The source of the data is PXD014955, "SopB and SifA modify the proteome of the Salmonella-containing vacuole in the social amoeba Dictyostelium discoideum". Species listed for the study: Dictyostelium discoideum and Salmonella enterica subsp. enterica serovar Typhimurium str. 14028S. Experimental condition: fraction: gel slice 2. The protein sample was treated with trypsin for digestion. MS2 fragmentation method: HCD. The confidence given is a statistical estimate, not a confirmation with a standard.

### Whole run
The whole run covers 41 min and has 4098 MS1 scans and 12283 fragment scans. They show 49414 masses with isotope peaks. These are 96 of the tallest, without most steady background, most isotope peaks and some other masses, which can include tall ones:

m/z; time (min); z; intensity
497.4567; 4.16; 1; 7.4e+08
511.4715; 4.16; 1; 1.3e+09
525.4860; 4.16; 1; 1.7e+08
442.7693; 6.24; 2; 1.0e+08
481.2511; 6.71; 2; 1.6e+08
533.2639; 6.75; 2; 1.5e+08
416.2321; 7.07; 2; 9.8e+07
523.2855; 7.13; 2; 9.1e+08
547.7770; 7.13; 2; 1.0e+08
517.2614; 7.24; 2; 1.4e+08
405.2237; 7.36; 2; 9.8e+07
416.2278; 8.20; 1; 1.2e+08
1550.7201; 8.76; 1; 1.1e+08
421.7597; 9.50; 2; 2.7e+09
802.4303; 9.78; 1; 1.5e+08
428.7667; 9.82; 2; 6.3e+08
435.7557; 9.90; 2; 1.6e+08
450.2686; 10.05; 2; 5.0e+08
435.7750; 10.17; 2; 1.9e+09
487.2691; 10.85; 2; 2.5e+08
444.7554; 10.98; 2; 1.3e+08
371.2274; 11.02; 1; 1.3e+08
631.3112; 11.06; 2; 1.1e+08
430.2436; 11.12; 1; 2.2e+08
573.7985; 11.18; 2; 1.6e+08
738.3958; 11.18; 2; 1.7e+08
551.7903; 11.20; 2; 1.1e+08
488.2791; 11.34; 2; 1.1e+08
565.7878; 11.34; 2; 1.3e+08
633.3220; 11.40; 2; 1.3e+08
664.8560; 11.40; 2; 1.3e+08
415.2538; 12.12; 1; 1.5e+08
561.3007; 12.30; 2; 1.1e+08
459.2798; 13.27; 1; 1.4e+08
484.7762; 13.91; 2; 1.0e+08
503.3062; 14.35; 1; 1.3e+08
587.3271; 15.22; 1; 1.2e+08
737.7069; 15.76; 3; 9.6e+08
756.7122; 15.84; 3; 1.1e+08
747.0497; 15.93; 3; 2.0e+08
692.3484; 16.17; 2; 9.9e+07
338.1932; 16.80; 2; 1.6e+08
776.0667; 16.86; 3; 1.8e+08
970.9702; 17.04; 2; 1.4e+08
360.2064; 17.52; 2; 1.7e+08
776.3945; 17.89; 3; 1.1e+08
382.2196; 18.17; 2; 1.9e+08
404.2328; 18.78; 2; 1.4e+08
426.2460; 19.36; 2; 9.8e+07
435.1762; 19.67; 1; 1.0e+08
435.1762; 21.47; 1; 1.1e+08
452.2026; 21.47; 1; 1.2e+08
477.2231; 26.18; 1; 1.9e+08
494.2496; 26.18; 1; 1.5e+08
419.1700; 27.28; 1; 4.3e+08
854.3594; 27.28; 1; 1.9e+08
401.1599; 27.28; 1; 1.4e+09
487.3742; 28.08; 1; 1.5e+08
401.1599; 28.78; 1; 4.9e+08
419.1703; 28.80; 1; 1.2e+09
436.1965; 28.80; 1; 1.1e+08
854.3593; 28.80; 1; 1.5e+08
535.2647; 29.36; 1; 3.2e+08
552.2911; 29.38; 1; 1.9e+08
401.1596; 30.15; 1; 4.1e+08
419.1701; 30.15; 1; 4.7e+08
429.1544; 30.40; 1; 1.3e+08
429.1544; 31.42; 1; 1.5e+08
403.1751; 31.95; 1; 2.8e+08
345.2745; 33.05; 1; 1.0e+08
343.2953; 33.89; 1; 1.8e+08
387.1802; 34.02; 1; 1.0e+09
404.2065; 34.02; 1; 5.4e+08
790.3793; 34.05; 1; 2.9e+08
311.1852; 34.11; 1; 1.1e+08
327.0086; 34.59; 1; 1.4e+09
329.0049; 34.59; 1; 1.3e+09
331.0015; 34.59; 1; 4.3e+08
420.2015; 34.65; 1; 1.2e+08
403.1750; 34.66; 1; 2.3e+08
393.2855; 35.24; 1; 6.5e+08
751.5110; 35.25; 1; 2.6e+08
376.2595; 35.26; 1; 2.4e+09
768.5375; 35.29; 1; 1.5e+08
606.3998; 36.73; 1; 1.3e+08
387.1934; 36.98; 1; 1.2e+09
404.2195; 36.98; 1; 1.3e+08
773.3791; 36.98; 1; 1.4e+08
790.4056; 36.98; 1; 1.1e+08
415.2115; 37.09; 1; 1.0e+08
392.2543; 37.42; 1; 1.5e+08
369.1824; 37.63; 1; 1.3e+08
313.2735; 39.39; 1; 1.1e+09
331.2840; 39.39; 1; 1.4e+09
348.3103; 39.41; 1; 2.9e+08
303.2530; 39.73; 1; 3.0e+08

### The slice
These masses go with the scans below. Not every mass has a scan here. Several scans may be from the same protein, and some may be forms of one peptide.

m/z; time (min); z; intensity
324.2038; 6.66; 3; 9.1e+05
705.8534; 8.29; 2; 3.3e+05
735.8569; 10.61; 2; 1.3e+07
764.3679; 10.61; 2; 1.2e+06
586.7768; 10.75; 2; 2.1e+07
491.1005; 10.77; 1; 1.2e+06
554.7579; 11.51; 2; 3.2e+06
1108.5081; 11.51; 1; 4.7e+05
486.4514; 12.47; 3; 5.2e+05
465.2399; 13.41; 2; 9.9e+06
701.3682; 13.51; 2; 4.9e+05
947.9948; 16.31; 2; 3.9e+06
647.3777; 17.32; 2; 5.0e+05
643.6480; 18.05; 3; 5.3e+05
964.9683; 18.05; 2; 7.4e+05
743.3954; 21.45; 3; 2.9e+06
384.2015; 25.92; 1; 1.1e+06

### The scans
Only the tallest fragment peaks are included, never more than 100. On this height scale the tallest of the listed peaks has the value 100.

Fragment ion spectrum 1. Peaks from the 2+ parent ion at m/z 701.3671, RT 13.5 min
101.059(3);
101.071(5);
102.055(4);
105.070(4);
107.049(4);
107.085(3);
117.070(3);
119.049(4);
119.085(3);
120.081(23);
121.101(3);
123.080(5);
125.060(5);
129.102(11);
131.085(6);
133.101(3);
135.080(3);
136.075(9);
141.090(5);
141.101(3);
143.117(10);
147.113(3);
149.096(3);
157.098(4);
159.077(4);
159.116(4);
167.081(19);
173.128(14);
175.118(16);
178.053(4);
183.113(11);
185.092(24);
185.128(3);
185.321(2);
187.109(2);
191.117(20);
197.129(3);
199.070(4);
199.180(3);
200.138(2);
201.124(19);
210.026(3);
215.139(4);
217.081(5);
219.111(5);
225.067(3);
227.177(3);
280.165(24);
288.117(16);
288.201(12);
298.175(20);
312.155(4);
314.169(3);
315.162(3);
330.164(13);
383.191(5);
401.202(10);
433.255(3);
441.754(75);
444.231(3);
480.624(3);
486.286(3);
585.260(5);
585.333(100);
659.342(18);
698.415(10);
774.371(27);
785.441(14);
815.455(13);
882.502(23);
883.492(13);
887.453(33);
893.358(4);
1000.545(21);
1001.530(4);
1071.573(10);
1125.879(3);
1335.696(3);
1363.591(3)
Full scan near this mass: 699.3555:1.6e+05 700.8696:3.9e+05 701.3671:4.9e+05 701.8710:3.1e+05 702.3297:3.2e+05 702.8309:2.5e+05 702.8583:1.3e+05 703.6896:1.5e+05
Annotated peaks:
m/z 175.12: y(1)
m/z 288.20: y(2)
m/z 659.34: y(5)
m/z 774.37: y(6)
m/z 887.45: y(7)
m/z 444.23: y(7)++
m/z 1000.55: y(8)
m/z 1071.57: y(9)
m/z 201.12: b(2)
m/z 330.16: b(3)
m/z 401.20: b(4)
m/z 183.11: b(2)-H2O
m/z 312.16: b(3)-H2O
m/z 383.19: b(4)-H2O
m/z 173.13: a(2)
m/z 288.12: internal SEA
m/z 314.17: internal EAL
m/z 101.07: immonium Q
m/z 102.06: immonium E
Interpretation: LSEALLDNEQLR with an M+1 precursor (90%)
Source protein: Transforming acidic coiled-coil-containing protein (tacc1, Q553N8)

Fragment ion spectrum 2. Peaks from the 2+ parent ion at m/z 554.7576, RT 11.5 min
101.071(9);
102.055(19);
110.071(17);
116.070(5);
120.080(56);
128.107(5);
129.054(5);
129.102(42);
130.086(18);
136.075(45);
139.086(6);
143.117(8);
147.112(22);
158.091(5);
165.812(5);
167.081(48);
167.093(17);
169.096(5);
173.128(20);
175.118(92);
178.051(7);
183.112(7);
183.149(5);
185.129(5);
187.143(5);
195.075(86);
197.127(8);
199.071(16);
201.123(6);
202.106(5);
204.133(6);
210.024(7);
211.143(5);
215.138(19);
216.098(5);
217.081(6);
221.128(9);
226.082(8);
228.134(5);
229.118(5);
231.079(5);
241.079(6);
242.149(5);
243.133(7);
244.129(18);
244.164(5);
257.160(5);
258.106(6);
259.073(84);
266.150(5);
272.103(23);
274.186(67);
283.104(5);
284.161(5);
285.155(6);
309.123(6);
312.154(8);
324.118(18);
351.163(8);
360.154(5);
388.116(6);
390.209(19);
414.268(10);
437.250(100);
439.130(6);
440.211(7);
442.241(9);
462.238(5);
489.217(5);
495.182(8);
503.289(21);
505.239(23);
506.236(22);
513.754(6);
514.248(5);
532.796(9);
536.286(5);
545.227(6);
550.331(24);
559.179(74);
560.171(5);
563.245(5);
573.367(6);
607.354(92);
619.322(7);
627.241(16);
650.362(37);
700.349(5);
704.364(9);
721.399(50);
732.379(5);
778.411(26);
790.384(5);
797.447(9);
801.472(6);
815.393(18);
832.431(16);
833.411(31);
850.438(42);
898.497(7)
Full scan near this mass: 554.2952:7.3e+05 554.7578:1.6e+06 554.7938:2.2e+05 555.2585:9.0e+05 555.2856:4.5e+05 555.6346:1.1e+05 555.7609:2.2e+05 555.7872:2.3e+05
Annotated peaks:
m/z 175.12: y(1)
m/z 274.19: y(2)
m/z 437.25: y(3)
m/z 550.33: y(4)
m/z 607.35: y(5)
m/z 721.40: y(6)
m/z 850.44: y(7)
m/z 259.07: b(2)
m/z 388.12: b(3)
m/z 559.18: b(5)
m/z 158.09: y(1)-NH3
m/z 257.16: y(2)-NH3
m/z 704.36: y(6)-NH3
m/z 832.43: y(7)-H2O
m/z 833.41: y(7)-NH3
m/z 195.08: b(2)-CH4SO
m/z 324.12: b(3)-CH4SO
m/z 495.18: b(5)-CH4SO
m/z 231.08: a(2)
m/z 285.16: internal NGL
m/z 101.07: immonium Q
m/z 102.06: immonium E
m/z 136.08: immonium Y
Interpretation: [Gln->pyro-Glu]-QM[Oxidation]ENGLYVR (99%)
Source protein: Multifunctional protein pyr1-3 (pyr1-3, P20054)

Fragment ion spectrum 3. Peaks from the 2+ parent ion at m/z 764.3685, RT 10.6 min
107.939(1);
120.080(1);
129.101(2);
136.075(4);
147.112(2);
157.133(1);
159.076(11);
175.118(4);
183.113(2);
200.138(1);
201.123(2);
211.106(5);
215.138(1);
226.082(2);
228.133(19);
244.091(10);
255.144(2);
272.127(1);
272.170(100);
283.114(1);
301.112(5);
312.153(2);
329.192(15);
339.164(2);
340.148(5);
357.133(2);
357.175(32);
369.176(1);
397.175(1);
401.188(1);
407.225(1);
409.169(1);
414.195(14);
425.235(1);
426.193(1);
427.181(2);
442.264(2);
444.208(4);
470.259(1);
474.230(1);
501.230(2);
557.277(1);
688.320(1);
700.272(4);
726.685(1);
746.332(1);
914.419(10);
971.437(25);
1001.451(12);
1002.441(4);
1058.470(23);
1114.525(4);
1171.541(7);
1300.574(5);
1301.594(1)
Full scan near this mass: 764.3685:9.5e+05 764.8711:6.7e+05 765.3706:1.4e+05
Annotated peaks:
m/z 175.12: y(1)
m/z 272.17: y(2)
m/z 474.23: y(4)
m/z 688.32: y(6)
m/z 971.44: y(8)
m/z 1058.47: y(9)
m/z 228.13: b(2)
m/z 357.18: b(3)
m/z 470.26: b(4)
m/z 255.14: y(2)-NH3
m/z 211.11: b(2)-NH3
m/z 339.16: b(3)-H2O
m/z 340.15: b(3)-NH3
m/z 200.14: a(2)
m/z 442.26: a(4)
m/z 183.11: internal IS-H2O
m/z 201.12: internal IS
m/z 226.08: internal NE-H2O
m/z 244.09: internal NE
m/z 444.21: internal NEIS
m/z 700.27: internal PE[Carbamidomethyl]VDSD
Interpretation: INEISPE[Carbamidomethyl]VDSDPR (70%)
Source protein: Multifunctional protein pyr1-3 (pyr1-3, P20054), if the peptide is right

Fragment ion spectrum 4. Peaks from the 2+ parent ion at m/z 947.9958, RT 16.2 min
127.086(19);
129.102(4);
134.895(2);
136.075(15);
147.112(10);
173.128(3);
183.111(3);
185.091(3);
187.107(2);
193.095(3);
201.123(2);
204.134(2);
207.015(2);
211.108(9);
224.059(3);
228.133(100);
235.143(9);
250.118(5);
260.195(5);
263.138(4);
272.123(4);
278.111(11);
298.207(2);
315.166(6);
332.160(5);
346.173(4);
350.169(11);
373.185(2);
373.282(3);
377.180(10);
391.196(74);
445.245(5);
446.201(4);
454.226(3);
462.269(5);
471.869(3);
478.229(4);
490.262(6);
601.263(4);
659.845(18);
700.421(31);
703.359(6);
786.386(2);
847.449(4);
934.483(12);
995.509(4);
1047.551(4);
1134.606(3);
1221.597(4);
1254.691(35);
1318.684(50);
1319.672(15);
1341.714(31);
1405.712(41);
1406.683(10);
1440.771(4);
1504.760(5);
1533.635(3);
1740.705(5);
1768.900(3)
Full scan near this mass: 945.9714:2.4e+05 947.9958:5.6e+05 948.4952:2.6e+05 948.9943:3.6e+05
Annotated peaks:
m/z 147.11: y(1)
m/z 260.20: y(2)
m/z 373.28: y(3)
m/z 700.42: y(6)
m/z 847.45: y(7)
m/z 934.48: y(8)
m/z 1134.61: y(10)
m/z 1318.68: y(12)
m/z 659.85: y(12)++
m/z 1405.71: y(13)
m/z 703.36: y(13)++
m/z 1504.76: y(14)
m/z 228.13: b(2)
m/z 391.20: b(3)
m/z 490.26: b(4)
m/z 129.10: y(1)-H2O
m/z 1254.69: y(12)-CH4SO
m/z 1341.71: y(13)-CH4SO
m/z 211.11: b(2)-NH3
m/z 373.19: b(3)-H2O
m/z 462.27: a(4)
m/z 173.13: internal SL-CO
m/z 183.11: internal SL-H2O
m/z 185.09: internal SP
m/z 187.11: internal VS
m/z 201.12: internal SL
m/z 235.14: internal YV-CO
m/z 250.12: internal NY-CO
m/z 263.14: internal YV
m/z 272.12: internal SPS
m/z 278.11: internal NY
m/z 332.16: internal YVS-H2O
m/z 350.17: internal YVS
m/z 377.18: internal NYV
m/z 136.08: immonium Y
Interpretation: INYVSPSSLSM[Oxidation]PTEIIK (99%)
Source protein: Multifunctional protein pyr1-3 (pyr1-3, P20054)

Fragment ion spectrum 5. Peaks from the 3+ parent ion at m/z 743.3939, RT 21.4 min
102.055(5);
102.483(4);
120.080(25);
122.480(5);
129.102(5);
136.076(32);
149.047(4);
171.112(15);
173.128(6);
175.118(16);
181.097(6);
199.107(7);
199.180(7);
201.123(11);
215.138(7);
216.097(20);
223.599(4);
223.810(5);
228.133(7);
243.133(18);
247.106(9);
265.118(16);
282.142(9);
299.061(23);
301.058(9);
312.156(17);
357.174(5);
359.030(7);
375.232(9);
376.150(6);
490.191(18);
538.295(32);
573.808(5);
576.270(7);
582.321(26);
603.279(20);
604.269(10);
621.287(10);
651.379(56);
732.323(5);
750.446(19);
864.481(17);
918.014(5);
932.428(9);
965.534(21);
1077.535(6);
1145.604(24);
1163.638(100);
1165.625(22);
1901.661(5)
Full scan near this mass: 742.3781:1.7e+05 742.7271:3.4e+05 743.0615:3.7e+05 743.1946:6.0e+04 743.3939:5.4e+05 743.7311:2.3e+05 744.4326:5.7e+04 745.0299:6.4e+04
Annotated peaks:
m/z 175.12: y(1)
m/z 375.23: y(3)
m/z 538.30: y(4)
m/z 651.38: y(5)
m/z 750.45: y(6)
m/z 864.48: y(7)
m/z 965.53: y(8)
m/z 1163.64: y(10)
m/z 582.32: y(10)++
m/z 621.29: b(5)
m/z 573.81: y(10)-NH3++
m/z 376.15: b(3)-H2O
m/z 490.19: b(4)-H2O
m/z 603.28: b(5)-H2O
m/z 732.32: b(6)-H2O
m/z 932.43: b(8)-H2O
m/z 102.06: a(1)
m/z 265.12: a(2)
m/z 171.11: internal PT-CO
m/z 173.13: internal SI-CO
m/z 181.10: internal PT-H2O
m/z 199.11: internal PT
m/z 201.12: internal SI
m/z 215.14: internal IE-CO
m/z 216.10: internal TN
m/z 228.13: internal NI
m/z 243.13: internal IE
m/z 357.17: internal NIE
m/z 136.08: immonium Y
Interpretation: EYTNIESILPTTNVLYVTR with an M+2 precursor (99%)
Source protein: Multifunctional protein pyr1-3 (pyr1-3, P20054)

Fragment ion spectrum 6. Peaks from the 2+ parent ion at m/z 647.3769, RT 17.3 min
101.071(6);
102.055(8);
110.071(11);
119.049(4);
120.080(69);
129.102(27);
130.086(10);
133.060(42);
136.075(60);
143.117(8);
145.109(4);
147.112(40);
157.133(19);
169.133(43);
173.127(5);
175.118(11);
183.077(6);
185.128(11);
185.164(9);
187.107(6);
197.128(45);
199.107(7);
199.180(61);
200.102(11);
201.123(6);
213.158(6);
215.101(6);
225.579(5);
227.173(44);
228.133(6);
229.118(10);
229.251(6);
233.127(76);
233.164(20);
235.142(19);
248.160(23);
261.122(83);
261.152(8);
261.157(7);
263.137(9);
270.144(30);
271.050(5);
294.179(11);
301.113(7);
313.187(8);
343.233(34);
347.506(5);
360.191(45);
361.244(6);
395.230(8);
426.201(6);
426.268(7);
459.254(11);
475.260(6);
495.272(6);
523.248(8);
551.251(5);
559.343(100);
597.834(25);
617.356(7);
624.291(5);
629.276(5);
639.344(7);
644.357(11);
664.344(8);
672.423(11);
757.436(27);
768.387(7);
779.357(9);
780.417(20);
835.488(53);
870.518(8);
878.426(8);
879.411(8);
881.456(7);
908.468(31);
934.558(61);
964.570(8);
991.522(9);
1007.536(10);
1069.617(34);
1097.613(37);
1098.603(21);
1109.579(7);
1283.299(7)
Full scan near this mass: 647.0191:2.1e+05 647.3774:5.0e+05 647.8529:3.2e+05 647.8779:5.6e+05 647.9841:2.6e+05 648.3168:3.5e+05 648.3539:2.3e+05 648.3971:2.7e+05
Annotated peaks:
m/z 147.11: y(1)
m/z 248.16: y(2)
m/z 361.24: y(3)
m/z 559.34: y(5)
m/z 672.42: y(6)
m/z 835.49: y(7)
m/z 934.56: y(8)
m/z 1097.61: y(9)
m/z 597.83: y(10)++
m/z 197.13: b(2)
m/z 360.19: b(3)
m/z 459.25: b(4)
m/z 129.10: y(1)-H2O
m/z 130.09: y(1)-NH3
m/z 343.23: y(3)-H2O
m/z 169.13: a(2)
m/z 426.20: internal YVY
m/z 136.08: immonium Y
Interpretation: VPYVYLPTLTK (99%)
Source protein: sphingolipid 4-desaturase (desA, Q55D94)

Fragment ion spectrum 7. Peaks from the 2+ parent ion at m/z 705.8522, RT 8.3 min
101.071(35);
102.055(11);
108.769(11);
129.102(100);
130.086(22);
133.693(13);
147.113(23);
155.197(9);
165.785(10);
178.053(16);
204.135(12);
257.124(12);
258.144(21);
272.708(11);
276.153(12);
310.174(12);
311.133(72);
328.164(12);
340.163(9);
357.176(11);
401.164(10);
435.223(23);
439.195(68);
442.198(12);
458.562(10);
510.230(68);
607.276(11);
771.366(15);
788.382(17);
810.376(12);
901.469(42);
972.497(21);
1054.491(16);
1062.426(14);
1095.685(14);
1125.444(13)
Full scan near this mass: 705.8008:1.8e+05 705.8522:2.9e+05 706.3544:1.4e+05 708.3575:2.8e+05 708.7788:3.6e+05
Annotated peaks:
m/z 147.11: y(1)
m/z 276.15: y(2)
m/z 788.38: y(6)
m/z 901.47: y(7)
m/z 972.50: y(8)
m/z 311.13: b(3)
m/z 439.20: b(4)
m/z 510.23: b(5)
m/z 129.10: y(1)-H2O
m/z 130.09: y(1)-NH3
m/z 258.14: y(2)-H2O
m/z 771.37: y(6)-NH3
m/z 257.12: internal QQ
m/z 101.07: immonium Q
m/z 102.06: immonium E
Interpretation: [Gln->pyro-Glu]-QAQQALQQQQEK (99%)
Source protein: Transforming acidic coiled-coil-containing protein (tacc1, Q553N8)

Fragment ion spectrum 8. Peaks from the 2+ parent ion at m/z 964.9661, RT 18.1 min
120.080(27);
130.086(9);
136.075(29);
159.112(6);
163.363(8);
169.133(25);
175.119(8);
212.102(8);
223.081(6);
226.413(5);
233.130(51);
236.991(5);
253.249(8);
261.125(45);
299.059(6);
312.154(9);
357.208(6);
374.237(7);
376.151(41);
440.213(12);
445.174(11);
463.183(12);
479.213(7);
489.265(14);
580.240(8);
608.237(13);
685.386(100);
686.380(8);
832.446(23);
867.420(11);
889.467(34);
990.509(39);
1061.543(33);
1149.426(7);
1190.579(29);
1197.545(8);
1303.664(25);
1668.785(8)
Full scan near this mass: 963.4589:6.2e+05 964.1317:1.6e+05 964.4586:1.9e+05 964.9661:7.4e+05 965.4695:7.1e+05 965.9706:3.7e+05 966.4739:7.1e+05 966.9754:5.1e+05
Annotated peaks:
m/z 374.24: y(3)
m/z 489.27: y(4)
m/z 685.39: y(6)
m/z 832.45: y(7)
m/z 889.47: y(8)
m/z 990.51: y(9)
m/z 1061.54: y(10)
m/z 1190.58: y(11)
m/z 1303.66: y(12)
m/z 1668.79: y(15)
m/z 261.13: b(2)
m/z 376.15: b(3)
m/z 463.18: b(4)
m/z 130.09: y(1)-NH3
m/z 357.21: y(3)-NH3
m/z 312.15: b(3)-CH4SO
m/z 445.17: b(4)-H2O
m/z 608.24: b(5)-H2O
m/z 233.13: a(2)
m/z 440.21: internal PVDQ
m/z 120.08: immonium F
m/z 136.08: immonium Y
Interpretation: M[Oxidation]IDSYLEATGFPVDQVK (99%)
Source protein: Membrane bound O-acyl transferase family protein (DDB_G0278541, Q54XX2)

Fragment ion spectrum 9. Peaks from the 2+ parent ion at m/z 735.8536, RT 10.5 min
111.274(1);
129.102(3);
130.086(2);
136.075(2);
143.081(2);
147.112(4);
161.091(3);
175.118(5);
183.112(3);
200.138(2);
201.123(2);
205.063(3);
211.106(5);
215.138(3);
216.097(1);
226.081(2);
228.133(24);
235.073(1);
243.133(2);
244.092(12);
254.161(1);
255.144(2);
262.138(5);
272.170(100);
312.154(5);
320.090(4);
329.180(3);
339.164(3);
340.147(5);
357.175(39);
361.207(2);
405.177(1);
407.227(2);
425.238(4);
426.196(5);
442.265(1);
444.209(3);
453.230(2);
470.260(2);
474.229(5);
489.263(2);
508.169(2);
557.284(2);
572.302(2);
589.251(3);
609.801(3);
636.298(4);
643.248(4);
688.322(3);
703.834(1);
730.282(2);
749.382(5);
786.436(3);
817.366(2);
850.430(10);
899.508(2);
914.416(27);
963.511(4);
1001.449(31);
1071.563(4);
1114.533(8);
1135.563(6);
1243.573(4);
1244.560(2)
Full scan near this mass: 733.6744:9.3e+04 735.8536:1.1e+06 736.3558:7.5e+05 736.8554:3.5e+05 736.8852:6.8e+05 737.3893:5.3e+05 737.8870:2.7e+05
Annotated peaks:
m/z 175.12: y(1)
m/z 272.17: y(2)
m/z 474.23: y(4)
m/z 589.25: y(5)
m/z 688.32: y(6)
m/z 817.37: y(7)
m/z 914.42: y(8)
m/z 1001.45: y(9)
m/z 1114.53: y(10)
m/z 1243.57: y(11)
m/z 228.13: b(2)
m/z 357.18: b(3)
m/z 470.26: b(4)
m/z 254.16: y(2)-H2O
m/z 255.14: y(2)-NH3
m/z 211.11: b(2)-NH3
m/z 339.16: b(3)-H2O
m/z 340.15: b(3)-NH3
m/z 453.23: b(4)-NH3
m/z 200.14: a(2)
m/z 329.18: a(3)
m/z 442.27: a(4)
m/z 183.11: internal IS-H2O
m/z 201.12: internal IS
m/z 215.14: internal EI-CO
m/z 216.10: internal NE-CO
m/z 226.08: internal NE-H2O
m/z 243.13: internal EI
m/z 244.09: internal NE
m/z 444.21: internal NEIS
Interpretation: INEISPEVDSDPR (99%)
Source protein: Multifunctional protein pyr1-3 (pyr1-3, P20054)
Probable co-eluting peptide: TSM[Oxidation]GDITLM[Oxidation]QVDK/2 at m/z 735.84, with y(1) 147.11, y(2) 262.14, y(3) 361.21, y(4) 489.26, b(5) 508.17, y(5) 636.30, y(6) 749.38, y(7) 850.43, y(8) 963.51, y(10) 1135.56

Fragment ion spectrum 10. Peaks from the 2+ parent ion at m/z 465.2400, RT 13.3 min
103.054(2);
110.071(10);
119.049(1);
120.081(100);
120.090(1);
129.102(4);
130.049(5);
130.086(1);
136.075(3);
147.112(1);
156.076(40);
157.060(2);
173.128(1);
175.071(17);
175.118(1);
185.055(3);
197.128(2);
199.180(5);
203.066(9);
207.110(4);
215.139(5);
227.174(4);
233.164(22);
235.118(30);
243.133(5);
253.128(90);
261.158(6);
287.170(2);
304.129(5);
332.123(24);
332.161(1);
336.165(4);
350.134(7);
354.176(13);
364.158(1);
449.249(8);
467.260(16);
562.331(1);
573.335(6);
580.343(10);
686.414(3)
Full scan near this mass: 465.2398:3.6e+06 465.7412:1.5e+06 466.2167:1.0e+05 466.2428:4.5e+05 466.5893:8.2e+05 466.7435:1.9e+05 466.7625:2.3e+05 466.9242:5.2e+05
Annotated peaks:
m/z 156.08: y(1)
m/z 253.13: y(2)
m/z 354.18: y(3)
m/z 467.26: y(4)
m/z 580.34: y(5)
m/z 203.07: b(2)
m/z 350.13: b(3)
m/z 235.12: y(2)-H2O
m/z 336.17: y(3)-H2O
m/z 449.25: y(4)-H2O
m/z 562.33: y(5)-H2O
m/z 185.06: b(2)-H2O
m/z 332.12: b(3)-H2O
m/z 175.07: a(2)
m/z 197.13: internal IT-H2O
m/z 199.18: internal II-CO
m/z 215.14: internal IT
m/z 227.17: internal II
m/z 233.16: internal FI-CO
m/z 261.16: internal FI
m/z 110.07: immonium H
m/z 120.08: immonium F
Interpretation: DSFIITPH (99%)
Source protein: Multifunctional protein pyr1-3 (pyr1-3, P20054)

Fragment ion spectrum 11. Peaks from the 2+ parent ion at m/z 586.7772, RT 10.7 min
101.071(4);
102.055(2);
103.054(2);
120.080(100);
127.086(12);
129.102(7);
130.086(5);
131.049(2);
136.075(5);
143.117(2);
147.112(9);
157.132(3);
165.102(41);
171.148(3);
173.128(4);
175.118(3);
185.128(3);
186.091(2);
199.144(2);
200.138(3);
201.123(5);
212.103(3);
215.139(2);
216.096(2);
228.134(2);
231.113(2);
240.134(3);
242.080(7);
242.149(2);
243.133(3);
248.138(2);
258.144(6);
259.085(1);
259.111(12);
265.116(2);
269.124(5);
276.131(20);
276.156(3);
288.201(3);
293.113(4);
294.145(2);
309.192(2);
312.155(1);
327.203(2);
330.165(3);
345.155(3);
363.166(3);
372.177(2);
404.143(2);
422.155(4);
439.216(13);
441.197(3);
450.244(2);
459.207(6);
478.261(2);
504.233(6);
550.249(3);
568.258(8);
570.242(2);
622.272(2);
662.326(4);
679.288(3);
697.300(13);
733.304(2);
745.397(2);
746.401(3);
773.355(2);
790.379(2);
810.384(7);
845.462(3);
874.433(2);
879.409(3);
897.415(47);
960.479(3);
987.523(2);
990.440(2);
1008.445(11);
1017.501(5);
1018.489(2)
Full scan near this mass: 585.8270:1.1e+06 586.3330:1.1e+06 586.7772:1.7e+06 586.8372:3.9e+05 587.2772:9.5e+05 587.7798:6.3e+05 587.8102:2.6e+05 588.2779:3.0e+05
Annotated peaks:
m/z 147.11: y(1)
m/z 276.16: y(2)
m/z 439.22: y(3)
m/z 568.26: y(4)
m/z 697.30: y(5)
m/z 810.38: y(6)
m/z 897.42: y(7)
m/z 276.13: b(2)
m/z 363.17: b(3)
m/z 129.10: y(1)-H2O
m/z 130.09: y(1)-NH3
m/z 258.14: y(2)-H2O
m/z 550.25: y(4)-H2O
m/z 679.29: y(5)-H2O
m/z 879.41: y(7)-H2O
m/z 504.23: y(8)-H2O++
m/z 345.16: b(3)-H2O
m/z 248.14: a(2)
m/z 173.13: internal SI-CO
m/z 201.12: internal SI
m/z 215.14: internal IE-CO
m/z 216.10: internal QS
m/z 243.13: internal IE
m/z 265.12: internal EY-CO
m/z 293.11: internal EY
m/z 312.16: internal SIE-H2O
m/z 330.17: internal SIE
m/z 372.18: internal IEE
m/z 404.14: internal EEY-H2O
m/z 422.16: internal EEY
m/z 459.21: internal SIEE
m/z 101.07: immonium Q
m/z 102.06: immonium E
m/z 120.08: immonium F
m/z 136.08: immonium Y
Interpretation: FQSIEEYEK (99%)
Source protein: Multifunctional protein pyr1-3 (pyr1-3, P20054)

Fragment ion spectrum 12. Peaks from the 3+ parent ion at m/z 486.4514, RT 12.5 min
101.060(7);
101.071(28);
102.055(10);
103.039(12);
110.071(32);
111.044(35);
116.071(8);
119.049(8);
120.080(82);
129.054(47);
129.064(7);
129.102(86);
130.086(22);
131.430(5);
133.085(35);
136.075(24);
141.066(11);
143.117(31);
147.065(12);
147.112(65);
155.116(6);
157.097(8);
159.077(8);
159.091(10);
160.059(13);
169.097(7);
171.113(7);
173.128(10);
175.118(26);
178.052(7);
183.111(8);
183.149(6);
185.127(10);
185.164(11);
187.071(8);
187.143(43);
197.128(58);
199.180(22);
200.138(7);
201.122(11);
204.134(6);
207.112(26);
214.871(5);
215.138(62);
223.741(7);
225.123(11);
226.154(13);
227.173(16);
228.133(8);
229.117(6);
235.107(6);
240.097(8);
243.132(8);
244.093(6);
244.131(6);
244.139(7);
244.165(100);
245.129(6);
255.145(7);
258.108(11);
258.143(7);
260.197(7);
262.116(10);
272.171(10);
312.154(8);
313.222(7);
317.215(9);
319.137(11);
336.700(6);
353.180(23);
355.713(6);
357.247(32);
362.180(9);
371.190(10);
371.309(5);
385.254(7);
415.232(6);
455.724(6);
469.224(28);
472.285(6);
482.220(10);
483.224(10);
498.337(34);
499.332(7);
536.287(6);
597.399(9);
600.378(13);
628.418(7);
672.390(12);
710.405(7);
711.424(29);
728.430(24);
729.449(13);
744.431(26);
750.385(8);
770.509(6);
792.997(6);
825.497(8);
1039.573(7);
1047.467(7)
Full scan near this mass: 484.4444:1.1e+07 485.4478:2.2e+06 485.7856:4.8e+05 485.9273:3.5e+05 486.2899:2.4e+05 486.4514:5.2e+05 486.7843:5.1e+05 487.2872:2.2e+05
Annotated peaks: none made
Interpretation: unassigned

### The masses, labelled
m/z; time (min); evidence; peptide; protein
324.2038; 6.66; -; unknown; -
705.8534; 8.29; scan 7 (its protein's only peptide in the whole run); [Gln->pyro-Glu]-QAQQALQQQQEK; tacc1 (rests on one peptide)
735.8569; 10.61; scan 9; INEISPEVDSDPR; pyr1-3
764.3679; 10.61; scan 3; INEISPE[Carbamidomethyl]VDSDPR (uncertain); pyr1-3, if the peptide is right
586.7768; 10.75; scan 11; FQSIEEYEK; pyr1-3
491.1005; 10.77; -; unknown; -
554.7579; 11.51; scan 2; [Gln->pyro-Glu]-QM[Oxidation]ENGLYVR; pyr1-3
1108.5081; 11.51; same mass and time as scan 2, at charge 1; [Gln->pyro-Glu]-QM[Oxidation]ENGLYVR; pyr1-3
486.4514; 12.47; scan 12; unknown; -
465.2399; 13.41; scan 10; DSFIITPH; pyr1-3
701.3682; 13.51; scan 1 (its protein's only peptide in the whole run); LSEALLDNEQLR with an M+1 precursor; tacc1 (rests on one peptide)
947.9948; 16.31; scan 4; INYVSPSSLSM[Oxidation]PTEIIK; pyr1-3
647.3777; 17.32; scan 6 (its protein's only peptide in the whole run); VPYVYLPTLTK; desA (rests on one peptide)
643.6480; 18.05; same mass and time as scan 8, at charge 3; M[Oxidation]IDSYLEATGFPVDQVK; Membrane bound O-acyl transferase family protein (Q54XX2)
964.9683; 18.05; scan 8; M[Oxidation]IDSYLEATGFPVDQVK; Membrane bound O-acyl transferase family protein (Q54XX2)
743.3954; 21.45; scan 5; EYTNIESILPTTNVLYVTR with an M+2 precursor; pyr1-3
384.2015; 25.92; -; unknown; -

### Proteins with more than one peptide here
- Scans 1 and 7: 2 peptides of Transforming acidic coiled-coil-containing protein (tacc1, Q553N8). These scans cover residues 713-724 and 1374-1385 of its 1478 residues.
- Scans 2, 4, 5, 9, 10 and 11: 6 peptides of Multifunctional protein pyr1-3 (pyr1-3, P20054). These scans cover residues 2100-2116, 2127-2145, 2151-2159, 2162-2169, 2187-2199 and 2205-2213 of its 2225 residues. Scan 3 may belong here too.